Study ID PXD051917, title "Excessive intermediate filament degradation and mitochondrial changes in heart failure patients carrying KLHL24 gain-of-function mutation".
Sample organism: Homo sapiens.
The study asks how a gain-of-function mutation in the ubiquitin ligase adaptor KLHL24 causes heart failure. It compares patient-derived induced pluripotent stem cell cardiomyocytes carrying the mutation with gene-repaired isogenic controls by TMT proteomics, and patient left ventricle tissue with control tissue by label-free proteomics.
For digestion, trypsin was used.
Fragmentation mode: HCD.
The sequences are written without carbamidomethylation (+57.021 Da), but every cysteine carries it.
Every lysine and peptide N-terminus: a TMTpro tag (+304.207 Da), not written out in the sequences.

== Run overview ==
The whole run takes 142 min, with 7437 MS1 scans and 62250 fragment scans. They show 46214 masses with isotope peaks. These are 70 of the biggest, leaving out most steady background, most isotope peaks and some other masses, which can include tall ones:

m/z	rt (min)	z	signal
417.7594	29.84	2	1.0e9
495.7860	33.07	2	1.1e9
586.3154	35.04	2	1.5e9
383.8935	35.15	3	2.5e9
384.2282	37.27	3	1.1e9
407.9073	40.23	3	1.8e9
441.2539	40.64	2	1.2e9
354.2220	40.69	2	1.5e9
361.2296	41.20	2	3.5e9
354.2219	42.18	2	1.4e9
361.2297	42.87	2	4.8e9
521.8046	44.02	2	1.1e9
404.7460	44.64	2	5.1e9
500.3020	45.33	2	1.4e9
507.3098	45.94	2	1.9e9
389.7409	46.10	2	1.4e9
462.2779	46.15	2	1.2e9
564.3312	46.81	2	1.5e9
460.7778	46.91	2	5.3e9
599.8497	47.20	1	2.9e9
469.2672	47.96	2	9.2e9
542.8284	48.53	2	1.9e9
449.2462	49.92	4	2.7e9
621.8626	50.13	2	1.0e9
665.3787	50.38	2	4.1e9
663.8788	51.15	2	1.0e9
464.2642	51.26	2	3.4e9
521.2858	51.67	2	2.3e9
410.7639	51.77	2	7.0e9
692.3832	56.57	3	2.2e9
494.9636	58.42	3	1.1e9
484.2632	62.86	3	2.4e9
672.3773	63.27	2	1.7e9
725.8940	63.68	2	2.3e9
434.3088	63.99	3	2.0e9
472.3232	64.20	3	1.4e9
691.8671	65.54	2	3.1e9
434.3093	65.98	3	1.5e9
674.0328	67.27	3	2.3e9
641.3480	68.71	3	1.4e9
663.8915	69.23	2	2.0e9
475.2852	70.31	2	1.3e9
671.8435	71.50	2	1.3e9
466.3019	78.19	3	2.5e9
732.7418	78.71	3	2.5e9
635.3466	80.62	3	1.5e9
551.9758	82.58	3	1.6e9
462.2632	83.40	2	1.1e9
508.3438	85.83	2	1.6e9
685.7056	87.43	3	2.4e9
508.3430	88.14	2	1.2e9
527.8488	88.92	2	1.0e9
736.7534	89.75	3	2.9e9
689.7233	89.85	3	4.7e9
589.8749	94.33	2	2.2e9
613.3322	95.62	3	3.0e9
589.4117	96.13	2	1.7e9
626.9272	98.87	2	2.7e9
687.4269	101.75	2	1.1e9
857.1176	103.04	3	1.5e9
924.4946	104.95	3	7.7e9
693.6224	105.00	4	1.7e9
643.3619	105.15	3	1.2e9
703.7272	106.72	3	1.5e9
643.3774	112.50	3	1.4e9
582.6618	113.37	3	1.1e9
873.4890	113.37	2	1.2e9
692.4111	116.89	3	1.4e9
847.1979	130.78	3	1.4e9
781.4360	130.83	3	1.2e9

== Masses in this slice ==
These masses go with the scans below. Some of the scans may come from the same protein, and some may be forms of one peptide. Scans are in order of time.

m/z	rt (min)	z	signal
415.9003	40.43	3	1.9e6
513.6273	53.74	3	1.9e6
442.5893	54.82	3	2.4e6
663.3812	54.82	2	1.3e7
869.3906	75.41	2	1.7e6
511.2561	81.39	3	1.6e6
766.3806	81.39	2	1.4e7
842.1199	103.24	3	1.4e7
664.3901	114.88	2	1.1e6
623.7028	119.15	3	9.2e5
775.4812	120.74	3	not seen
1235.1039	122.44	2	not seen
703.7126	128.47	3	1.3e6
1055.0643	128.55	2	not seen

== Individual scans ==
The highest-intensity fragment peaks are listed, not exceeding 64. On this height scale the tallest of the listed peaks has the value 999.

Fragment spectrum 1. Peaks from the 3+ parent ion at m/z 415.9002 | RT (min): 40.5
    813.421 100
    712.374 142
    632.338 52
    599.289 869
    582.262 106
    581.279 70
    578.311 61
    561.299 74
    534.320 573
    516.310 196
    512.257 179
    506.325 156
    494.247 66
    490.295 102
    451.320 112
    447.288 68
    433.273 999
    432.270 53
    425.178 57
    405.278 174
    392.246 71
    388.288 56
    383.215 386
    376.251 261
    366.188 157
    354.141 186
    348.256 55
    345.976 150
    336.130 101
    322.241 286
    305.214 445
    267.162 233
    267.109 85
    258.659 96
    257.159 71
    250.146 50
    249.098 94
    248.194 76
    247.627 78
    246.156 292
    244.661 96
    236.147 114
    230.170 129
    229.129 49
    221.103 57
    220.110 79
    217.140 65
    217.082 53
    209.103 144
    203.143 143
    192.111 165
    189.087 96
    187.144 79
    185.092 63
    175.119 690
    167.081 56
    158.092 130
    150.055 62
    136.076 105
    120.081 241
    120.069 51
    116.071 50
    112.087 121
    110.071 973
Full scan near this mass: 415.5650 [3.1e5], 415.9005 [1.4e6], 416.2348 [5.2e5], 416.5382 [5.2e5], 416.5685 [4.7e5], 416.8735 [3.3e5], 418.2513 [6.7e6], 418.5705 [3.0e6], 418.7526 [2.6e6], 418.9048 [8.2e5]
Call: QTLSEHAR
Confidence: confident
Could also be: -
Peaks accounted for:
    813.421 100 [y7]
    712.374 142 [y6]
    632.338 52 [unassigned]
    599.289 869 [y5]
    582.262 106 [y5-NH3]
    581.279 70 [y5-H2O]
    578.311 61 [unassigned]
    561.299 74 [unassigned]
    534.320 573 [b2]
    516.310 196 [b2-H2O]
    512.257 179 [y4]
    506.325 156 [a2]
    494.247 66 [y4-H2O]
    490.295 102 [unassigned]
    451.320 112 [unassigned]
    447.288 68 [unassigned]
    433.273 999 [b1]
    432.270 53 [unassigned]
    425.178 57 [internal SEHA]
    405.278 174 [a1]
    392.246 71 [unassigned]
    388.288 56 [unassigned]
    383.215 386 [y3]
    376.251 261 [unassigned]
    366.188 157 [y3-NH3]
    354.141 186 [internal SEH]
    348.256 55 [unassigned]
    345.976 150 [unassigned]
    336.130 101 [internal SEH-H2O]
    322.241 286 [unassigned]
    305.214 445 [intact tag]
    267.162 233 [unassigned]
    267.109 85 [internal EH]
    258.659 96 [unassigned]
    257.159 71 [unassigned]
    250.146 50 [unassigned]
    249.098 94 [internal EH-H2O]
    248.194 76 [unassigned]
    247.627 78 [y4-H2O++]
    246.156 292 [y2]
    244.661 96 [unassigned]
    236.147 114 [unassigned]
    230.170 129 [unassigned]
    229.129 49 [y2-NH3]
    221.103 57 [unassigned]
    220.110 79 [unassigned]
    217.140 65 [unassigned]
    217.082 53 [internal SE]
    209.103 144 [internal HA]
    203.143 143 [unassigned]
    192.111 165 [y3++]
    189.087 96 [internal SE-CO]
    187.144 79 [unassigned]
    185.092 63 [unassigned]
    175.119 690 [y1]
    167.081 56 [unassigned]
    158.092 130 [y1-NH3]
    150.055 62 [unassigned]
    136.076 105 [unassigned]
    120.081 241 [unassigned]
    120.069 51 [unassigned]
    116.071 50 [unassigned]
    112.087 121 [immonium R-NH3]
    110.071 973 [immonium H]

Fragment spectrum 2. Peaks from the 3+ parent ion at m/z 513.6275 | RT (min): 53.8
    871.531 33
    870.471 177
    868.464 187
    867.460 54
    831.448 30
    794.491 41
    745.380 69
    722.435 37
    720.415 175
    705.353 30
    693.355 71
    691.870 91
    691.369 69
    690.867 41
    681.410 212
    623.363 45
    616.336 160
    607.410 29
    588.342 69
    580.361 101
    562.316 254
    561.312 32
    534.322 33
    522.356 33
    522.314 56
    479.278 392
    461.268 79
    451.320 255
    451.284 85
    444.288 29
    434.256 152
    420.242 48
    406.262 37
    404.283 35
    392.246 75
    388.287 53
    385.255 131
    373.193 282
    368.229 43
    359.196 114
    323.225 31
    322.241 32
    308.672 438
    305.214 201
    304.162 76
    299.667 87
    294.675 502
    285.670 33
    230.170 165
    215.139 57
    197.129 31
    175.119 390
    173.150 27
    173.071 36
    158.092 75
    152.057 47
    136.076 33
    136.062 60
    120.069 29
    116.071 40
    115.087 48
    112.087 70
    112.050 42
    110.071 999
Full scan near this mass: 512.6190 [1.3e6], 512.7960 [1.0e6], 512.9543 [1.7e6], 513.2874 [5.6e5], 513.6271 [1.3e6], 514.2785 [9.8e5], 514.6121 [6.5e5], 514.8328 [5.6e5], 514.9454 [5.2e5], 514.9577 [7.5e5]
Call: SSHEITEK
Confidence: confident
Could also be: -
Peaks accounted for:
    871.531 33 [unassigned]
    870.471 177 [unassigned]
    868.464 187 [unassigned]
    867.460 54 [unassigned]
    831.448 30 [unassigned]
    794.491 41 [y4]
    745.380 69 [b4]
    722.435 37 [unassigned]
    720.415 175 [unassigned]
    705.353 30 [unassigned]
    693.355 71 [unassigned]
    691.870 91 [unassigned]
    691.369 69 [unassigned]
    690.867 41 [unassigned]
    681.410 212 [y3]
    623.363 45 [unassigned]
    616.336 160 [b3]
    607.410 29 [unassigned]
    588.342 69 [a3]
    580.361 101 [y2]
    562.316 254 [unassigned]
    561.312 32 [unassigned]
    534.322 33 [unassigned]
    522.356 33 [unassigned]
    522.314 56 [unassigned]
    479.278 392 [b2]
    461.268 79 [b2-H2O]
    451.320 255 [y1]
    451.284 85 [a2]
    444.288 29 [unassigned]
    434.256 152 [unassigned]
    420.242 48 [unassigned]
    406.262 37 [unassigned]
    404.283 35 [unassigned]
    392.246 75 [b1]
    388.287 53 [unassigned]
    385.255 131 [unassigned]
    373.193 282 [b4++]
    368.229 43 [unassigned]
    359.196 114 [unassigned]
    323.225 31 [unassigned]
    322.241 32 [unassigned]
    308.672 438 [b3++]
    305.214 201 [intact tag]
    304.162 76 [unassigned]
    299.667 87 [b3-H2O++]
    294.675 502 [unassigned]
    285.670 33 [unassigned]
    230.170 165 [unassigned]
    215.139 57 [internal IT]
    197.129 31 [internal IT-H2O]
    175.119 390 [unassigned]
    173.150 27 [unassigned]
    173.071 36 [unassigned]
    158.092 75 [unassigned]
    152.057 47 [unassigned]
    136.076 33 [unassigned]
    136.062 60 [unassigned]
    120.069 29 [unassigned]
    116.071 40 [unassigned]
    115.087 48 [unassigned]
    112.087 70 [unassigned]
    112.050 42 [unassigned]
    110.071 999 [immonium H]

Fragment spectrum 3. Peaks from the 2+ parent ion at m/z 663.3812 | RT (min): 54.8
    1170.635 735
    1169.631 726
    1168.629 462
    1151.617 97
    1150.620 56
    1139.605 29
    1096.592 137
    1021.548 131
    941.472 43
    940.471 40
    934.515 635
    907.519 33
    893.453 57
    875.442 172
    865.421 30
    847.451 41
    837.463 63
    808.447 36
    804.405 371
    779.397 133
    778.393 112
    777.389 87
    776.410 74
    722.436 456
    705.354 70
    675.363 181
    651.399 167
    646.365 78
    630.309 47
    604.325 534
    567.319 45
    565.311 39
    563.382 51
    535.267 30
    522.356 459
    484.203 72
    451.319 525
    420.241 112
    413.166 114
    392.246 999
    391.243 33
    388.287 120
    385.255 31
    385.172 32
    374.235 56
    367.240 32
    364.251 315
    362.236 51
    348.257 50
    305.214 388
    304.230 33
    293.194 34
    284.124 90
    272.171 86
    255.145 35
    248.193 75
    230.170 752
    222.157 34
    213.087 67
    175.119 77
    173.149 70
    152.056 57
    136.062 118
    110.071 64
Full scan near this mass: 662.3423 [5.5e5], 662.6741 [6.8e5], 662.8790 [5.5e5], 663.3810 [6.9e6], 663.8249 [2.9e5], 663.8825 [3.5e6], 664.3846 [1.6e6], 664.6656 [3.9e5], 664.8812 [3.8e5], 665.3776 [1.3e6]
Call: SPDAEAK
Confidence: confident
Could also be: -
Peaks accounted for:
    1170.635 735 [unassigned]
    1169.631 726 [unassigned]
    1168.629 462 [unassigned]
    1151.617 97 [unassigned]
    1150.620 56 [unassigned]
    1139.605 29 [unassigned]
    1096.592 137 [unassigned]
    1021.548 131 [unassigned]
    941.472 43 [unassigned]
    940.471 40 [unassigned]
    934.515 635 [y6]
    907.519 33 [unassigned]
    893.453 57 [unassigned]
    875.442 172 [b6]
    865.421 30 [unassigned]
    847.451 41 [a6]
    837.463 63 [y5]
    808.447 36 [unassigned]
    804.405 371 [b5]
    779.397 133 [unassigned]
    778.393 112 [unassigned]
    777.389 87 [unassigned]
    776.410 74 [a5]
    722.436 456 [y4]
    705.354 70 [unassigned]
    675.363 181 [b4]
    651.399 167 [y3]
    646.365 78 [unassigned]
    630.309 47 [unassigned]
    604.325 534 [b3]
    567.319 45 [unassigned]
    565.311 39 [unassigned]
    563.382 51 [unassigned]
    535.267 30 [unassigned]
    522.356 459 [y2]
    484.203 72 [internal PDAEA]
    451.319 525 [y1]
    420.241 112 [unassigned]
    413.166 114 [internal PDAE]
    392.246 999 [b1]
    391.243 33 [unassigned]
    388.287 120 [unassigned]
    385.255 31 [unassigned]
    385.172 32 [unassigned]
    374.235 56 [unassigned]
    367.240 32 [unassigned]
    364.251 315 [a1]
    362.236 51 [unassigned]
    348.257 50 [unassigned]
    305.214 388 [intact tag]
    304.230 33 [unassigned]
    293.194 34 [unassigned]
    284.124 90 [internal PDA]
    272.171 86 [unassigned]
    255.145 35 [unassigned]
    248.193 75 [unassigned]
    230.170 752 [unassigned]
    222.157 34 [unassigned]
    213.087 67 [internal PD]
    175.119 77 [unassigned]
    173.149 70 [unassigned]
    152.056 57 [unassigned]
    136.062 118 [unassigned]
    110.071 64 [unassigned]

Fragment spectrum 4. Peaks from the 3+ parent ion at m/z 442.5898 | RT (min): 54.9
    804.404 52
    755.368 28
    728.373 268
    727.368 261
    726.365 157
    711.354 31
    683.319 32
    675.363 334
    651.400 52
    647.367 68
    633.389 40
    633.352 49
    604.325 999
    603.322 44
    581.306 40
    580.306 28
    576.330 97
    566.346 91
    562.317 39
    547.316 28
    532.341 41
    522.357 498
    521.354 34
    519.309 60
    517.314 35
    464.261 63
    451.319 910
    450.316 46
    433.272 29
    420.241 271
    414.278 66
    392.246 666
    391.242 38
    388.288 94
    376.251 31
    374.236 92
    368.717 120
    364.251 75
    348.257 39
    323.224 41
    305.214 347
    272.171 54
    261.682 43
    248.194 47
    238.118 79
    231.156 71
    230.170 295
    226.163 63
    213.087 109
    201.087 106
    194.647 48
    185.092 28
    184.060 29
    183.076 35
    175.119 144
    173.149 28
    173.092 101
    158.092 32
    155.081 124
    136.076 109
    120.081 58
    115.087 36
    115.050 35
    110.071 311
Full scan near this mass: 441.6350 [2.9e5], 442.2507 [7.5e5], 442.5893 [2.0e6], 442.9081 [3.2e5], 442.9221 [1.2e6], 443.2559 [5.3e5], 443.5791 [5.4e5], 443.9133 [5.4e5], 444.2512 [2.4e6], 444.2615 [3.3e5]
Same neutral mass as scan 3, in a different charge state and at about the same time. Shared peaks include scan 3's b1, b3, b4, b5, y1, y2 and y3.
Call: SPDAEAK
Confidence: fairly confident
Could also be: -
Peaks accounted for:
    804.404 52 [b5]
    755.368 28 [unassigned]
    728.373 268 [unassigned]
    727.368 261 [unassigned]
    726.365 157 [unassigned]
    711.354 31 [unassigned]
    683.319 32 [unassigned]
    675.363 334 [b4]
    651.400 52 [y3]
    647.367 68 [a4]
    633.389 40 [y3-H2O]
    633.352 49 [unassigned]
    604.325 999 [b3]
    603.322 44 [unassigned]
    581.306 40 [unassigned]
    580.306 28 [unassigned]
    576.330 97 [a3]
    566.346 91 [unassigned]
    562.317 39 [unassigned]
    547.316 28 [unassigned]
    532.341 41 [unassigned]
    522.357 498 [y2]
    521.354 34 [unassigned]
    519.309 60 [unassigned]
    517.314 35 [unassigned]
    464.261 63 [unassigned]
    451.319 910 [y1]
    450.316 46 [unassigned]
    433.272 29 [unassigned]
    420.241 271 [unassigned]
    414.278 66 [unassigned]
    392.246 666 [b1]
    391.242 38 [unassigned]
    388.288 94 [unassigned]
    376.251 31 [unassigned]
    374.236 92 [unassigned]
    368.717 120 [unassigned]
    364.251 75 [a1]
    348.257 39 [unassigned]
    323.224 41 [unassigned]
    305.214 347 [intact tag]
    272.171 54 [unassigned]
    261.682 43 [y2++]
    248.194 47 [unassigned]
    238.118 79 [unassigned]
    231.156 71 [unassigned]
    230.170 295 [unassigned]
    226.163 63 [y1++]
    213.087 109 [internal PD]
    201.087 106 [internal AE]
    194.647 48 [unassigned]
    185.092 28 [internal PD-CO]
    184.060 29 [unassigned]
    183.076 35 [internal AE-H2O]
    175.119 144 [unassigned]
    173.149 28 [unassigned]
    173.092 101 [internal AE-CO]
    158.092 32 [unassigned]
    155.081 124 [unassigned]
    136.076 109 [unassigned]
    120.081 58 [unassigned]
    115.087 36 [unassigned]
    115.050 35 [unassigned]
    110.071 311 [unassigned]

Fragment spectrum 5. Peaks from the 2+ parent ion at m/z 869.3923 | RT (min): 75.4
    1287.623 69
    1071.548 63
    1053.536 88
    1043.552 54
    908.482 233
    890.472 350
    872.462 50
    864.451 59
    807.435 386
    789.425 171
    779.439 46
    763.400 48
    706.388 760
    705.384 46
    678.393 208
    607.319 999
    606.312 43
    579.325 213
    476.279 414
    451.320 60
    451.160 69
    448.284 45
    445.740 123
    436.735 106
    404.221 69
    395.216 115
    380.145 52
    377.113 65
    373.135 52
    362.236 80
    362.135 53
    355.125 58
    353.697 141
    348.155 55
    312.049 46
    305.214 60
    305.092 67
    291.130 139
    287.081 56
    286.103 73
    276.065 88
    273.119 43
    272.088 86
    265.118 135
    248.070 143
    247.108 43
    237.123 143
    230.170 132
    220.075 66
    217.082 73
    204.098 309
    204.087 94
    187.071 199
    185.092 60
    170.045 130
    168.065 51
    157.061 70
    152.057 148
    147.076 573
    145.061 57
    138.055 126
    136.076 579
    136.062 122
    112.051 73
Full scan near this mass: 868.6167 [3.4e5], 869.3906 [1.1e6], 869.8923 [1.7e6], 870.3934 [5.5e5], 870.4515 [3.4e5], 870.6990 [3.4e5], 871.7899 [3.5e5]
Call: GNMVTTYTDCSGQ
Confidence: confident
Could also be: -
Peaks accounted for:
    1287.623 69 [b9]
    1071.548 63 [b7]
    1053.536 88 [b7-H2O]
    1043.552 54 [a7]
    908.482 233 [b6]
    890.472 350 [b6-H2O]
    872.462 50 [unassigned]
    864.451 59 [unassigned]
    807.435 386 [b5]
    789.425 171 [b5-H2O]
    779.439 46 [a5]
    763.400 48 [unassigned]
    706.388 760 [b4]
    705.384 46 [unassigned]
    678.393 208 [a4]
    607.319 999 [b3]
    606.312 43 [unassigned]
    579.325 213 [a3]
    476.279 414 [b2]
    451.320 60 [unassigned]
    451.160 69 [y4]
    448.284 45 [a2]
    445.740 123 [unassigned]
    436.735 106 [unassigned]
    404.221 69 [unassigned]
    395.216 115 [unassigned]
    380.145 52 [internal YTD]
    377.113 65 [internal TDC]
    373.135 52 [unassigned]
    362.236 80 [b1]
    362.135 53 [internal YTD-H2O]
    355.125 58 [unassigned]
    353.697 141 [unassigned]
    348.155 55 [unassigned]
    312.049 46 [unassigned]
    305.214 60 [intact tag]
    305.092 67 [internal CSG]
    291.130 139 [y3]
    287.081 56 [internal CSG-H2O]
    286.103 73 [unassigned]
    276.065 88 [internal DC]
    273.119 43 [y3-H2O]
    272.088 86 [unassigned]
    265.118 135 [internal TY]
    248.070 143 [internal CS]
    247.108 43 [internal TY-H2O]
    237.123 143 [internal TY-CO]
    230.170 132 [unassigned]
    220.075 66 [internal CS-CO]
    217.082 73 [internal TD]
    204.098 309 [y2]
    204.087 94 [unassigned]
    187.071 199 [y2-NH3]
    185.092 60 [unassigned]
    170.045 130 [unassigned]
    168.065 51 [unassigned]
    157.061 70 [unassigned]
    152.057 148 [unassigned]
    147.076 573 [y1]
    145.061 57 [internal SG]
    138.055 126 [unassigned]
    136.076 579 [immonium Y]
    136.062 122 [unassigned]
    112.051 73 [unassigned]

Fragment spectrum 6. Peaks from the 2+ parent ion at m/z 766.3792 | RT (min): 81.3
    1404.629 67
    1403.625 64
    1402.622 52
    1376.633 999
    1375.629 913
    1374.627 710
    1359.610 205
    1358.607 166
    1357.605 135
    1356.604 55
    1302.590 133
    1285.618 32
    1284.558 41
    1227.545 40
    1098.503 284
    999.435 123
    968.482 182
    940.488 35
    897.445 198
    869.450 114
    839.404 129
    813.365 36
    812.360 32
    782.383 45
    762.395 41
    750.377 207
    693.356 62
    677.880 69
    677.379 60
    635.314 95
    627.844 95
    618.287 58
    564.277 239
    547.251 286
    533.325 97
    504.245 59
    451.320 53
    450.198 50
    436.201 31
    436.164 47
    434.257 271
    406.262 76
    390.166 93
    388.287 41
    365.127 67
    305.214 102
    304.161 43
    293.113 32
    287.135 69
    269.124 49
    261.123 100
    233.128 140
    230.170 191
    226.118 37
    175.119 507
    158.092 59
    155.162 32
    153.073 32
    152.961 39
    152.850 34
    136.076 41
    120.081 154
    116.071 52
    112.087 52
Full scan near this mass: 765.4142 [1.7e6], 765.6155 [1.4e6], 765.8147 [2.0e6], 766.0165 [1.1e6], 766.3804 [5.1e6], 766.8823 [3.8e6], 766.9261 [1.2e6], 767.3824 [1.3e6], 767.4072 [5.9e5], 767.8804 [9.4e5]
Call: EVCGFAPYER
Confidence: confident
Could also be: -
Peaks accounted for:
    1404.629 67 [unassigned]
    1403.625 64 [unassigned]
    1402.622 52 [unassigned]
    1376.633 999 [unassigned]
    1375.629 913 [unassigned]
    1374.627 710 [unassigned]
    1359.610 205 [unassigned]
    1358.607 166 [unassigned]
    1357.605 135 [unassigned]
    1356.604 55 [unassigned]
    1302.590 133 [unassigned]
    1285.618 32 [unassigned]
    1284.558 41 [unassigned]
    1227.545 40 [unassigned]
    1098.503 284 [y9]
    999.435 123 [y8]
    968.482 182 [b6]
    940.488 35 [a6]
    897.445 198 [b5]
    869.450 114 [a5]
    839.404 129 [y7]
    813.365 36 [unassigned]
    812.360 32 [unassigned]
    782.383 45 [y6]
    762.395 41 [unassigned]
    750.377 207 [b4]
    693.356 62 [b3]
    677.880 69 [unassigned]
    677.379 60 [unassigned]
    635.314 95 [y5]
    627.844 95 [unassigned]
    618.287 58 [y5-NH3]
    564.277 239 [y4]
    547.251 286 [y4-NH3]
    533.325 97 [b2]
    504.245 59 [unassigned]
    451.320 53 [unassigned]
    450.198 50 [y3-NH3]
    436.201 31 [unassigned]
    436.164 47 [internal CGFA]
    434.257 271 [b1]
    406.262 76 [a1]
    390.166 93 [internal PYE]
    388.287 41 [unassigned]
    365.127 67 [internal CGF]
    305.214 102 [intact tag]
    304.161 43 [y2]
    293.113 32 [unassigned]
    287.135 69 [y2-NH3]
    269.124 49 [unassigned]
    261.123 100 [unassigned]
    233.128 140 [unassigned]
    230.170 191 [unassigned]
    226.118 37 [unassigned]
    175.119 507 [y1]
    158.092 59 [y1-NH3]
    155.162 32 [unassigned]
    153.073 32 [unassigned]
    152.961 39 [unassigned]
    152.850 34 [unassigned]
    136.076 41 [immonium Y]
    120.081 154 [immonium F]
    116.071 52 [unassigned]
    112.087 52 [immonium R-NH3]

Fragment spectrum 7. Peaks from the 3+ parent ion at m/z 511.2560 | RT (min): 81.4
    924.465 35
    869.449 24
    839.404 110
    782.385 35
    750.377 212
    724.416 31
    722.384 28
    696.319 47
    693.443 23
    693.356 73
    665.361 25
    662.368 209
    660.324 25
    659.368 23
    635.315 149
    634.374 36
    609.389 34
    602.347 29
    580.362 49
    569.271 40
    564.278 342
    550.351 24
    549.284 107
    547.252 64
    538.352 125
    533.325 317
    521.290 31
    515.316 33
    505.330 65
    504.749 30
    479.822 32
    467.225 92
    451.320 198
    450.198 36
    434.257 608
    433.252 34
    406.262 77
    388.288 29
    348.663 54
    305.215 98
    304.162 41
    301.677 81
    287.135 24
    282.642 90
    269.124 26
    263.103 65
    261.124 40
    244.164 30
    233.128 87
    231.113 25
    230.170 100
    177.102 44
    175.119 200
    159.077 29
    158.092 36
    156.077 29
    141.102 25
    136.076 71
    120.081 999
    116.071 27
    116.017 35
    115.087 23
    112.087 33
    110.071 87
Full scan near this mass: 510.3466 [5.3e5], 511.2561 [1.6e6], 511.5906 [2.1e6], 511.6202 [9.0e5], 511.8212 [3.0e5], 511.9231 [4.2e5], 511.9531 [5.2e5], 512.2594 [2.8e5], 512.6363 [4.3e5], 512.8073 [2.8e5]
The same neutral mass as scan 6, at another charge and at about the same time. The peaks in common include that scan's b3, b4, y1, y2, y4, y5, y6 and y7.
Call: EVCGFAPYER
Confidence: confident
Could also be: -
Peaks accounted for:
    924.465 35 [unassigned]
    869.449 24 [unassigned]
    839.404 110 [y7]
    782.385 35 [y6]
    750.377 212 [b4]
    724.416 31 [unassigned]
    722.384 28 [a4]
    696.319 47 [unassigned]
    693.443 23 [unassigned]
    693.356 73 [b3]
    665.361 25 [a3]
    662.368 209 [unassigned]
    660.324 25 [unassigned]
    659.368 23 [unassigned]
    635.315 149 [y5]
    634.374 36 [unassigned]
    609.389 34 [unassigned]
    602.347 29 [unassigned]
    580.362 49 [unassigned]
    569.271 40 [unassigned]
    564.278 342 [y4]
    550.351 24 [unassigned]
    549.284 107 [unassigned]
    547.252 64 [y4-NH3]
    538.352 125 [unassigned]
    533.325 317 [b2]
    521.290 31 [unassigned]
    515.316 33 [b2-H2O]
    505.330 65 [a2]
    504.749 30 [unassigned]
    479.822 32 [unassigned]
    467.225 92 [y3]
    451.320 198 [unassigned]
    450.198 36 [y3-NH3]
    434.257 608 [b1]
    433.252 34 [unassigned]
    406.262 77 [a1]
    388.288 29 [unassigned]
    348.663 54 [unassigned]
    305.215 98 [intact tag]
    304.162 41 [y2]
    301.677 81 [unassigned]
    287.135 24 [y2-NH3]
    282.642 90 [y4++]
    269.124 26 [unassigned]
    263.103 65 [unassigned]
    261.124 40 [internal PY]
    244.164 30 [unassigned]
    233.128 87 [internal PY-CO]
    231.113 25 [unassigned]
    230.170 100 [unassigned]
    177.102 44 [unassigned]
    175.119 200 [y1]
    159.077 29 [unassigned]
    158.092 36 [y1-NH3]
    156.077 29 [unassigned]
    141.102 25 [unassigned]
    136.076 71 [immonium Y]
    120.081 999 [immonium F]
    116.071 27 [unassigned]
    116.017 35 [unassigned]
    115.087 23 [unassigned]
    112.087 33 [immonium R-NH3]
    110.071 87 [unassigned]

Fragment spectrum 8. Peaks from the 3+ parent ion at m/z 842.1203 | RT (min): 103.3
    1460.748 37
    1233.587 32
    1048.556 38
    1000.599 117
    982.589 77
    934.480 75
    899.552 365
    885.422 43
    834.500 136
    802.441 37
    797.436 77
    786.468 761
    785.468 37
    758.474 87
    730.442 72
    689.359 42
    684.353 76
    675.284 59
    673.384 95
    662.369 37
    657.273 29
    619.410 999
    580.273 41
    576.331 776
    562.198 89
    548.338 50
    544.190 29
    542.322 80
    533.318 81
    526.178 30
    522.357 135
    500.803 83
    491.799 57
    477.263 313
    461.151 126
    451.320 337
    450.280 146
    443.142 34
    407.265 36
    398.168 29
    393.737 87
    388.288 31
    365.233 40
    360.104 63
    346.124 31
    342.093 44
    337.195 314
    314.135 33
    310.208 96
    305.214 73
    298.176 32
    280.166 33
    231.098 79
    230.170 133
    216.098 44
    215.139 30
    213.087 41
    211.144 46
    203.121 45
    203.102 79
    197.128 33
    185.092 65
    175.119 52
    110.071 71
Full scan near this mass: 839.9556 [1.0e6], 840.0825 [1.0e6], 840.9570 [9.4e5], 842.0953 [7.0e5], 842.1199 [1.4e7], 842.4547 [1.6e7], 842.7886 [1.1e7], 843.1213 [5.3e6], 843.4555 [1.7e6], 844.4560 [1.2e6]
Call: GDVPILTTEDDMVSQPAK
Confidence: confident
Could also be: -
Peaks accounted for:
    1460.748 37 [b11]
    1233.587 32 [unassigned]
    1048.556 38 [unassigned]
    1000.599 117 [b7]
    982.589 77 [b7-H2O]
    934.480 75 [unassigned]
    899.552 365 [b6]
    885.422 43 [unassigned]
    834.500 136 [y5]
    802.441 37 [unassigned]
    797.436 77 [unassigned]
    786.468 761 [b5]
    785.468 37 [unassigned]
    758.474 87 [a5]
    730.442 72 [y4-NH3]
    689.359 42 [unassigned]
    684.353 76 [unassigned]
    675.284 59 [unassigned]
    673.384 95 [b4]
    662.369 37 [unassigned]
    657.273 29 [unassigned]
    619.410 999 [y3]
    580.273 41 [unassigned]
    576.331 776 [b3]
    562.198 89 [unassigned]
    548.338 50 [a3]
    544.190 29 [unassigned]
    542.322 80 [unassigned]
    533.318 81 [unassigned]
    526.178 30 [unassigned]
    522.357 135 [y2]
    500.803 83 [unassigned]
    491.799 57 [unassigned]
    477.263 313 [b2]
    461.151 126 [internal TEDD]
    451.320 337 [y1]
    450.280 146 [unassigned]
    443.142 34 [unassigned]
    407.265 36 [unassigned]
    398.168 29 [unassigned]
    393.737 87 [unassigned]
    388.288 31 [unassigned]
    365.233 40 [unassigned]
    360.104 63 [internal EDD]
    346.124 31 [internal TED]
    342.093 44 [internal EDD-H2O]
    337.195 314 [unassigned]
    314.135 33 [unassigned]
    310.208 96 [y3++]
    305.214 73 [intact tag]
    298.176 32 [unassigned]
    280.166 33 [unassigned]
    231.098 79 [internal TE]
    230.170 133 [unassigned]
    216.098 44 [internal SQ]
    215.139 30 [internal LT]
    213.087 41 [internal TE-H2O]
    211.144 46 [internal PI]
    203.121 45 [unassigned]
    203.102 79 [internal TT]
    197.128 33 [internal VP]
    185.092 65 [internal TT-H2O]
    175.119 52 [unassigned]
    110.071 71 [unassigned]

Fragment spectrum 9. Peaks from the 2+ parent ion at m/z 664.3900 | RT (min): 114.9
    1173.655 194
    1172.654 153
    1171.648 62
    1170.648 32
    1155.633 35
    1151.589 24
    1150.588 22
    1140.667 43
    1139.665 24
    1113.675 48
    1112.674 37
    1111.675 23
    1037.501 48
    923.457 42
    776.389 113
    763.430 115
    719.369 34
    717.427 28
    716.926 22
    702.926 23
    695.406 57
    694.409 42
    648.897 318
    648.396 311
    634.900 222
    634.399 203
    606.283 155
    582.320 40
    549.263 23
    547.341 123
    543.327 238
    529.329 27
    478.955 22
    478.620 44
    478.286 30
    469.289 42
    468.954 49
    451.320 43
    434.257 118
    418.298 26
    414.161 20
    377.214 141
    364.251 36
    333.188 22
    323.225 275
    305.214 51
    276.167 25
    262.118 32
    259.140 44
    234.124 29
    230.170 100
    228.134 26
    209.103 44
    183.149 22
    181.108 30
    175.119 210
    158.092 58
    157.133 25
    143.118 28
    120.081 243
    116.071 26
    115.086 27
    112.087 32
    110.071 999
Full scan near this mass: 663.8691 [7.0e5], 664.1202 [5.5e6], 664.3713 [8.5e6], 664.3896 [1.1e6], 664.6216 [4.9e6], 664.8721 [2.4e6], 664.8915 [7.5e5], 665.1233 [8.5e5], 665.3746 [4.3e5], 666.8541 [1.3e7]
Call: YNILTLMR
Confidence: fairly confident
Could also be: -
Peaks accounted for:
    1173.655 194 [unassigned]
    1172.654 153 [unassigned]
    1171.648 62 [unassigned]
    1170.648 32 [unassigned]
    1155.633 35 [unassigned]
    1151.589 24 [unassigned]
    1150.588 22 [unassigned]
    1140.667 43 [unassigned]
    1139.665 24 [unassigned]
    1113.675 48 [unassigned]
    1112.674 37 [unassigned]
    1111.675 23 [unassigned]
    1037.501 48 [unassigned]
    923.457 42 [unassigned]
    776.389 113 [unassigned]
    763.430 115 [unassigned]
    719.369 34 [unassigned]
    717.427 28 [unassigned]
    716.926 22 [unassigned]
    702.926 23 [unassigned]
    695.406 57 [b3]
    694.409 42 [unassigned]
    648.897 318 [unassigned]
    648.396 311 [unassigned]
    634.900 222 [unassigned]
    634.399 203 [unassigned]
    606.283 155 [unassigned]
    582.320 40 [b2]
    549.263 23 [unassigned]
    547.341 123 [unassigned]
    543.327 238 [unassigned]
    529.329 27 [unassigned]
    478.955 22 [unassigned]
    478.620 44 [unassigned]
    478.286 30 [unassigned]
    469.289 42 [unassigned]
    468.954 49 [unassigned]
    451.320 43 [unassigned]
    434.257 118 [unassigned]
    418.298 26 [unassigned]
    414.161 20 [unassigned]
    377.214 141 [unassigned]
    364.251 36 [unassigned]
    333.188 22 [unassigned]
    323.225 275 [unassigned]
    305.214 51 [intact tag]
    276.167 25 [unassigned]
    262.118 32 [unassigned]
    259.140 44 [unassigned]
    234.124 29 [unassigned]
    230.170 100 [unassigned]
    228.134 26 [unassigned]
    209.103 44 [unassigned]
    183.149 22 [unassigned]
    181.108 30 [unassigned]
    175.119 210 [y1]
    158.092 58 [y1-NH3]
    157.133 25 [unassigned]
    143.118 28 [unassigned]
    120.081 243 [unassigned]
    116.071 26 [unassigned]
    115.086 27 [unassigned]
    112.087 32 [immonium R-NH3]
    110.071 999 [unassigned]

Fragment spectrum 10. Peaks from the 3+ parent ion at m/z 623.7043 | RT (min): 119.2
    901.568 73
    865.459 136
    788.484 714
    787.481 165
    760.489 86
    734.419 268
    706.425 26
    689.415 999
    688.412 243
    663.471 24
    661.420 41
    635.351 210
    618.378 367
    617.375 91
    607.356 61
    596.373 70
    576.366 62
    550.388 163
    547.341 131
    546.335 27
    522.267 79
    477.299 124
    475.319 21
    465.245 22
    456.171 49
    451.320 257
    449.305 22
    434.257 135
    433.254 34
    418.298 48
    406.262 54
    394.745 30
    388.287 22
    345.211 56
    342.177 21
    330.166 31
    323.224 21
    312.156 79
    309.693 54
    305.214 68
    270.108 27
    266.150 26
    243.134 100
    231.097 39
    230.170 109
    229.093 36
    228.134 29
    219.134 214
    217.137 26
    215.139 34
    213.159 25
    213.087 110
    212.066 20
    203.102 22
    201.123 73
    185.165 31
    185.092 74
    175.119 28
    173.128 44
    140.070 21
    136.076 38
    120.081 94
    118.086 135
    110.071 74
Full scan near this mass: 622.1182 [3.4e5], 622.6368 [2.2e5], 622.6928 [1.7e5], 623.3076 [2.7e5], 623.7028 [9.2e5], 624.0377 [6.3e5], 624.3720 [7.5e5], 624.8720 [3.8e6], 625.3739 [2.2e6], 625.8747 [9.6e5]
Call: CGLVMLNNLVK
Confidence: confident
Could also be: -
Peaks accounted for:
    901.568 73 [unassigned]
    865.459 136 [b5]
    788.484 714 [unassigned]
    787.481 165 [unassigned]
    760.489 86 [y4-NH3]
    734.419 268 [b4]
    706.425 26 [a4]
    689.415 999 [unassigned]
    688.412 243 [unassigned]
    663.471 24 [y3]
    661.420 41 [unassigned]
    635.351 210 [b3]
    618.378 367 [unassigned]
    617.375 91 [unassigned]
    607.356 61 [a3]
    596.373 70 [unassigned]
    576.366 62 [unassigned]
    550.388 163 [y2]
    547.341 131 [unassigned]
    546.335 27 [unassigned]
    522.267 79 [b2]
    477.299 124 [unassigned]
    475.319 21 [unassigned]
    465.245 22 [b1]
    456.171 49 [unassigned]
    451.320 257 [y1]
    449.305 22 [unassigned]
    434.257 135 [unassigned]
    433.254 34 [unassigned]
    418.298 48 [unassigned]
    406.262 54 [unassigned]
    394.745 30 [unassigned]
    388.287 22 [unassigned]
    345.211 56 [unassigned]
    342.177 21 [unassigned]
    330.166 31 [unassigned]
    323.224 21 [unassigned]
    312.156 79 [unassigned]
    309.693 54 [unassigned]
    305.214 68 [intact tag]
    270.108 27 [unassigned]
    266.150 26 [unassigned]
    243.134 100 [unassigned]
    231.097 39 [unassigned]
    230.170 109 [unassigned]
    229.093 36 [unassigned]
    228.134 29 [unassigned]
    219.134 214 [unassigned]
    217.137 26 [unassigned]
    215.139 34 [unassigned]
    213.159 25 [unassigned]
    213.087 110 [unassigned]
    212.066 20 [unassigned]
    203.102 22 [unassigned]
    201.123 73 [unassigned]
    185.165 31 [unassigned]
    185.092 74 [unassigned]
    175.119 28 [unassigned]
    173.128 44 [unassigned]
    140.070 21 [unassigned]
    136.076 38 [unassigned]
    120.081 94 [unassigned]
    118.086 135 [unassigned]
    110.071 74 [unassigned]

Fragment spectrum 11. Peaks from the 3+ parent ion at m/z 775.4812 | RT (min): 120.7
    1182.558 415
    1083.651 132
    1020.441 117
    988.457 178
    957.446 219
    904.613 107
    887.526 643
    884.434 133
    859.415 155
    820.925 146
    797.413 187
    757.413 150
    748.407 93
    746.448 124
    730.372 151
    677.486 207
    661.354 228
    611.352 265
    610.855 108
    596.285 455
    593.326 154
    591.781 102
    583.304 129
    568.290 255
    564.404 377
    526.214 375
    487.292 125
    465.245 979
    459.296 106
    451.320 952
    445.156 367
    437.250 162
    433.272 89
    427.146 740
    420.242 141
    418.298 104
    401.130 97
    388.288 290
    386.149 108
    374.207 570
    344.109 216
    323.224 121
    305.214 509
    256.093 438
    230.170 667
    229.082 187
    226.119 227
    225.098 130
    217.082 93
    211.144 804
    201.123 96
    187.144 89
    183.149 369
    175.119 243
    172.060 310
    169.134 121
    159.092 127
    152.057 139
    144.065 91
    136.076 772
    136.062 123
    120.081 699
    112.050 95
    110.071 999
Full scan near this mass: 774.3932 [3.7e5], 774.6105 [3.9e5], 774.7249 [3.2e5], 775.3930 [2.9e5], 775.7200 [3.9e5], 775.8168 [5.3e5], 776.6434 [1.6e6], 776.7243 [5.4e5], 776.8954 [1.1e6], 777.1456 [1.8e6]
Call: QNGGLIPVHSLNLLLK
Confidence: confident
Could also be: -
Peaks accounted for:
    1182.558 415 [unassigned]
    1083.651 132 [b8]
    1020.441 117 [unassigned]
    988.457 178 [unassigned]
    957.446 219 [unassigned]
    904.613 107 [y5]
    887.526 643 [b6]
    884.434 133 [unassigned]
    859.415 155 [unassigned]
    820.925 146 [unassigned]
    797.413 187 [unassigned]
    757.413 150 [b5-NH3]
    748.407 93 [unassigned]
    746.448 124 [unassigned]
    730.372 151 [unassigned]
    677.486 207 [y3]
    661.354 228 [b4]
    611.352 265 [unassigned]
    610.855 108 [b9++]
    596.285 455 [unassigned]
    593.326 154 [unassigned]
    591.781 102 [unassigned]
    583.304 129 [unassigned]
    568.290 255 [unassigned]
    564.404 377 [y2]
    526.214 375 [unassigned]
    487.292 125 [unassigned]
    465.245 979 [unassigned]
    459.296 106 [unassigned]
    451.320 952 [y1]
    445.156 367 [unassigned]
    437.250 162 [internal VHSL]
    433.272 89 [b1]
    427.146 740 [unassigned]
    420.242 141 [unassigned]
    418.298 104 [unassigned]
    401.130 97 [unassigned]
    388.288 290 [unassigned]
    386.149 108 [unassigned]
    374.207 570 [unassigned]
    344.109 216 [unassigned]
    323.224 121 [unassigned]
    305.214 509 [intact tag]
    256.093 438 [unassigned]
    230.170 667 [unassigned]
    229.082 187 [unassigned]
    226.119 227 [unassigned]
    225.098 130 [unassigned]
    217.082 93 [unassigned]
    211.144 804 [unassigned]
    201.123 96 [unassigned]
    187.144 89 [unassigned]
    183.149 369 [unassigned]
    175.119 243 [unassigned]
    172.060 310 [unassigned]
    169.134 121 [unassigned]
    159.092 127 [unassigned]
    152.057 139 [unassigned]
    144.065 91 [unassigned]
    136.076 772 [unassigned]
    136.062 123 [unassigned]
    120.081 699 [unassigned]
    112.050 95 [unassigned]
    110.071 999 [immonium H]

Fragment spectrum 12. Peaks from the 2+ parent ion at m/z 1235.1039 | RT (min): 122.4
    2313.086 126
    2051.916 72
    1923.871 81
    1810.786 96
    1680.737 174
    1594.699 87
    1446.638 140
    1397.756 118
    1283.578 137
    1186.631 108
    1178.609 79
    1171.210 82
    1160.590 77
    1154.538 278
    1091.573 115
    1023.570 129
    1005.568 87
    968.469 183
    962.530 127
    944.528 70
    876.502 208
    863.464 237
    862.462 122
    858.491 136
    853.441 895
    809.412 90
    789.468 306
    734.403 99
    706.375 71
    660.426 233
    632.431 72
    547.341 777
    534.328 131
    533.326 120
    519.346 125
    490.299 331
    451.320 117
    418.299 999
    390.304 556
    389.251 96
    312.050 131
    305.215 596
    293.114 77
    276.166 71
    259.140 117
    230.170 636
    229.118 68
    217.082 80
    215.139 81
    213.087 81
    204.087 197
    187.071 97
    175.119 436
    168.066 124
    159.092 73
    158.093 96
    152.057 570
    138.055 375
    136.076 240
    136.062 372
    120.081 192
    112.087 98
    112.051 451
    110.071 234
Call: IEIESFYEGEDFSETLTR
Confidence: confident
Could also be: -
Peaks accounted for:
    2313.086 126 [unassigned]
    2051.916 72 [y17]
    1923.871 81 [unassigned]
    1810.786 96 [unassigned]
    1680.737 174 [y14]
    1594.699 87 [unassigned]
    1446.638 140 [y12]
    1397.756 118 [unassigned]
    1283.578 137 [y11]
    1186.631 108 [b7]
    1178.609 79 [unassigned]
    1171.210 82 [unassigned]
    1160.590 77 [unassigned]
    1154.538 278 [y10]
    1091.573 115 [unassigned]
    1023.570 129 [b6]
    1005.568 87 [unassigned]
    968.469 183 [y8]
    962.530 127 [unassigned]
    944.528 70 [unassigned]
    876.502 208 [b5]
    863.464 237 [unassigned]
    862.462 122 [unassigned]
    858.491 136 [b5-H2O]
    853.441 895 [y7]
    809.412 90 [unassigned]
    789.468 306 [b4]
    734.403 99 [unassigned]
    706.375 71 [y6]
    660.426 233 [b3]
    632.431 72 [a3]
    547.341 777 [b2]
    534.328 131 [unassigned]
    533.326 120 [unassigned]
    519.346 125 [a2]
    490.299 331 [y4]
    451.320 117 [unassigned]
    418.299 999 [b1]
    390.304 556 [a1]
    389.251 96 [y3]
    312.050 131 [unassigned]
    305.215 596 [intact tag]
    293.114 77 [internal YE]
    276.166 71 [y2]
    259.140 117 [y2-NH3]
    230.170 636 [unassigned]
    229.118 68 [unassigned]
    217.082 80 [internal ES]
    215.139 81 [internal TL]
    213.087 81 [unassigned]
    204.087 197 [unassigned]
    187.071 97 [internal EG]
    175.119 436 [y1]
    168.066 124 [unassigned]
    159.092 73 [unassigned]
    158.093 96 [y1-NH3]
    152.057 570 [unassigned]
    138.055 375 [unassigned]
    136.076 240 [immonium Y]
    136.062 372 [unassigned]
    120.081 192 [immonium F]
    112.087 98 [immonium R-NH3]
    112.051 451 [unassigned]
    110.071 234 [unassigned]

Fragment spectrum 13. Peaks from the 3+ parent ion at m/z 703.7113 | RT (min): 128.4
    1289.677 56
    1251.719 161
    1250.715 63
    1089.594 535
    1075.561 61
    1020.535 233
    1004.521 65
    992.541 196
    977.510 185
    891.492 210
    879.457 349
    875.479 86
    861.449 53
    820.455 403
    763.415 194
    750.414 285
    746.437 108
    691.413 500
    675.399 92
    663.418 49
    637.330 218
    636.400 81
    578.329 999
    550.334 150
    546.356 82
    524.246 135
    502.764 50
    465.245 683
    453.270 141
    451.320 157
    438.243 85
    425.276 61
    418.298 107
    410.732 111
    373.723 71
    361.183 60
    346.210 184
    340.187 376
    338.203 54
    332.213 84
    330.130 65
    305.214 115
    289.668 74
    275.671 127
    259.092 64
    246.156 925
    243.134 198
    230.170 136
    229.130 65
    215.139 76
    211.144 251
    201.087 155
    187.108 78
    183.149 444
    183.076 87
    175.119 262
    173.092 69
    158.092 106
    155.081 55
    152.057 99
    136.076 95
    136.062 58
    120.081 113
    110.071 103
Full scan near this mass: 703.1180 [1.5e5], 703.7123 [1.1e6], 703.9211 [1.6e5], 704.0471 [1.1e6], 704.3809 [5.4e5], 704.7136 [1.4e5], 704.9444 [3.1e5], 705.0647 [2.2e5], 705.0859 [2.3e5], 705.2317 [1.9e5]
Call: CIIEAEPLEIIYDAR
Confidence: confident
Could also be: -
Peaks accounted for:
    1289.677 56 [y11]
    1251.719 161 [unassigned]
    1250.715 63 [unassigned]
    1089.594 535 [y9]
    1075.561 61 [unassigned]
    1020.535 233 [b6]
    1004.521 65 [unassigned]
    992.541 196 [y8]
    977.510 185 [unassigned]
    891.492 210 [b5]
    879.457 349 [y7]
    875.479 86 [unassigned]
    861.449 53 [y7-H2O]
    820.455 403 [b4]
    763.415 194 [unassigned]
    750.414 285 [y6]
    746.437 108 [unassigned]
    691.413 500 [b3]
    675.399 92 [unassigned]
    663.418 49 [a3]
    637.330 218 [y5]
    636.400 81 [unassigned]
    578.329 999 [b2]
    550.334 150 [a2]
    546.356 82 [unassigned]
    524.246 135 [y4]
    502.764 50 [unassigned]
    465.245 683 [b1]
    453.270 141 [internal PLEI]
    451.320 157 [unassigned]
    438.243 85 [unassigned]
    425.276 61 [unassigned]
    418.298 107 [unassigned]
    410.732 111 [unassigned]
    373.723 71 [unassigned]
    361.183 60 [y3]
    346.210 184 [unassigned]
    340.187 376 [internal EPL]
    338.203 54 [unassigned]
    332.213 84 [unassigned]
    330.130 65 [internal EAE]
    305.214 115 [intact tag]
    289.668 74 [unassigned]
    275.671 127 [unassigned]
    259.092 64 [unassigned]
    246.156 925 [y2]
    243.134 198 [internal IE]
    230.170 136 [unassigned]
    229.130 65 [y2-NH3]
    215.139 76 [internal IE-CO]
    211.144 251 [internal PL]
    201.087 155 [internal EA]
    187.108 78 [unassigned]
    183.149 444 [internal PL-CO]
    183.076 87 [internal EA-H2O]
    175.119 262 [y1]
    173.092 69 [internal EA-CO]
    158.092 106 [y1-NH3]
    155.081 55 [unassigned]
    152.057 99 [unassigned]
    136.076 95 [immonium Y]
    136.062 58 [unassigned]
    120.081 113 [unassigned]
    110.071 103 [unassigned]
Likely interfering peptide: LQEAEEAVEAVNAK (3+, m/z 703.73): y1 (451.320) | b2 (546.356) | y3 (636.400) | b3 (675.399) | b4 (746.437) | b5 (875.479) | b6 (1004.521) | b7 (1075.561)

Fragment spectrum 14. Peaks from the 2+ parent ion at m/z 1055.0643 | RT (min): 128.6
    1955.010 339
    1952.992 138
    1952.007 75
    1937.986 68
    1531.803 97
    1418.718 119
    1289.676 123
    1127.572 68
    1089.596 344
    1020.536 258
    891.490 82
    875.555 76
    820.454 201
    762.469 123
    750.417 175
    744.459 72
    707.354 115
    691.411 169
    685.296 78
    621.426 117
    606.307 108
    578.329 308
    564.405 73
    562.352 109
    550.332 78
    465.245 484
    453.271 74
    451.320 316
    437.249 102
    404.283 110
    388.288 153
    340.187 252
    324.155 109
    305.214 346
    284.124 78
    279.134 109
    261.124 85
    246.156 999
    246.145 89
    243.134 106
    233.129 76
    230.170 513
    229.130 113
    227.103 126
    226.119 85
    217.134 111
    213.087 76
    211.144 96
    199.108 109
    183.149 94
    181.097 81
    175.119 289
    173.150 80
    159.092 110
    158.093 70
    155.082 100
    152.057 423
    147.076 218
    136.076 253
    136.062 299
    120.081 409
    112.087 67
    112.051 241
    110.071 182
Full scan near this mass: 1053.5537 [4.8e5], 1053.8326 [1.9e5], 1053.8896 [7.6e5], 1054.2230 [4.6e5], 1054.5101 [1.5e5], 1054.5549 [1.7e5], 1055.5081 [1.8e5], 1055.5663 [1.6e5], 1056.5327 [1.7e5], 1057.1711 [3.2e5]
The same neutral mass as scan 13, in a different charge state and at about the same time. Shared peaks include scan 13's b4, b5, b6, y1, y2, y6, y9 and y11.
Call: CIIEAEPLEIIYDAR
Confidence: confident
Could also be: -
Peaks accounted for:
    1955.010 339 [unassigned]
    1952.992 138 [unassigned]
    1952.007 75 [unassigned]
    1937.986 68 [unassigned]
    1531.803 97 [y13]
    1418.718 119 [y12]
    1289.676 123 [y11]
    1127.572 68 [unassigned]
    1089.596 344 [y9]
    1020.536 258 [b6]
    891.490 82 [b5]
    875.555 76 [unassigned]
    820.454 201 [b4]
    762.469 123 [unassigned]
    750.417 175 [y6]
    744.459 72 [unassigned]
    707.354 115 [unassigned]
    691.411 169 [b3]
    685.296 78 [unassigned]
    621.426 117 [unassigned]
    606.307 108 [unassigned]
    578.329 308 [b2]
    564.405 73 [unassigned]
    562.352 109 [unassigned]
    550.332 78 [a2]
    465.245 484 [b1]
    453.271 74 [internal PLEI]
    451.320 316 [unassigned]
    437.249 102 [a1]
    404.283 110 [unassigned]
    388.288 153 [unassigned]
    340.187 252 [internal EPL]
    324.155 109 [unassigned]
    305.214 346 [intact tag]
    284.124 78 [unassigned]
    279.134 109 [unassigned]
    261.124 85 [unassigned]
    246.156 999 [y2]
    246.145 89 [unassigned]
    243.134 106 [unassigned]
    233.129 76 [unassigned]
    230.170 513 [unassigned]
    229.130 113 [y2-NH3]
    227.103 126 [unassigned]
    226.119 85 [unassigned]
    217.134 111 [unassigned]
    213.087 76 [unassigned]
    211.144 96 [unassigned]
    199.108 109 [unassigned]
    183.149 94 [unassigned]
    181.097 81 [unassigned]
    175.119 289 [y1]
    173.150 80 [unassigned]
    159.092 110 [unassigned]
    158.093 70 [y1-NH3]
    155.082 100 [unassigned]
    152.057 423 [unassigned]
    147.076 218 [unassigned]
    136.076 253 [immonium Y]
    136.062 299 [unassigned]
    120.081 409 [unassigned]
    112.087 67 [immonium R-NH3]
    112.051 241 [unassigned]
    110.071 182 [unassigned]

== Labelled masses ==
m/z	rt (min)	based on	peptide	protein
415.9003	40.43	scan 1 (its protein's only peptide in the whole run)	QTLSEHAR	COQ8A (rests on one peptide)
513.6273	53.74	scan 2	SSHEITEK	RSF1
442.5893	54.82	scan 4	SPDAEAK	DNAJB9
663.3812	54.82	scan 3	SPDAEAK	DNAJB9
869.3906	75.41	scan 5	GNMVTTYTDCSGQ	DNAJB9
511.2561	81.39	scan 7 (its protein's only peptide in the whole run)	EVCGFAPYER	RPL36 (rests on one peptide)
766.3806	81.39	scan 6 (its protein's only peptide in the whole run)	EVCGFAPYER	RPL36 (rests on one peptide)
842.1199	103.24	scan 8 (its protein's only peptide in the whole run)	GDVPILTTEDDMVSQPAK	MTX3 (rests on one peptide)
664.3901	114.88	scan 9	YNILTLMR	RYR2
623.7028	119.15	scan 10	CGLVMLNNLVK	VPS13A
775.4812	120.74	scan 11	QNGGLIPVHSLNLLLK	VPS13A
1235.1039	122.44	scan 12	IEIESFYEGEDFSETLTR	HSPA5
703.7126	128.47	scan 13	CIIEAEPLEIIYDAR	VPS13A
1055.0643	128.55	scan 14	CIIEAEPLEIIYDAR	VPS13A

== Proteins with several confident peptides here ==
- Scans 3, 4 and 5: 2 peptides of DnaJ homolog subfamily B member 9 (DNAJB9, Q9UBS3). These scans cover residues 60-66 and 211-223 of its 223 residues.
- Scans 10, 11, 13 and 14: 3 peptides of Intermembrane lipid transfer protein VPS13A (VPS13A, Q96RL7). These scans cover residues 582-596, 1848-1858 and 2794-2809 of its 3174 residues.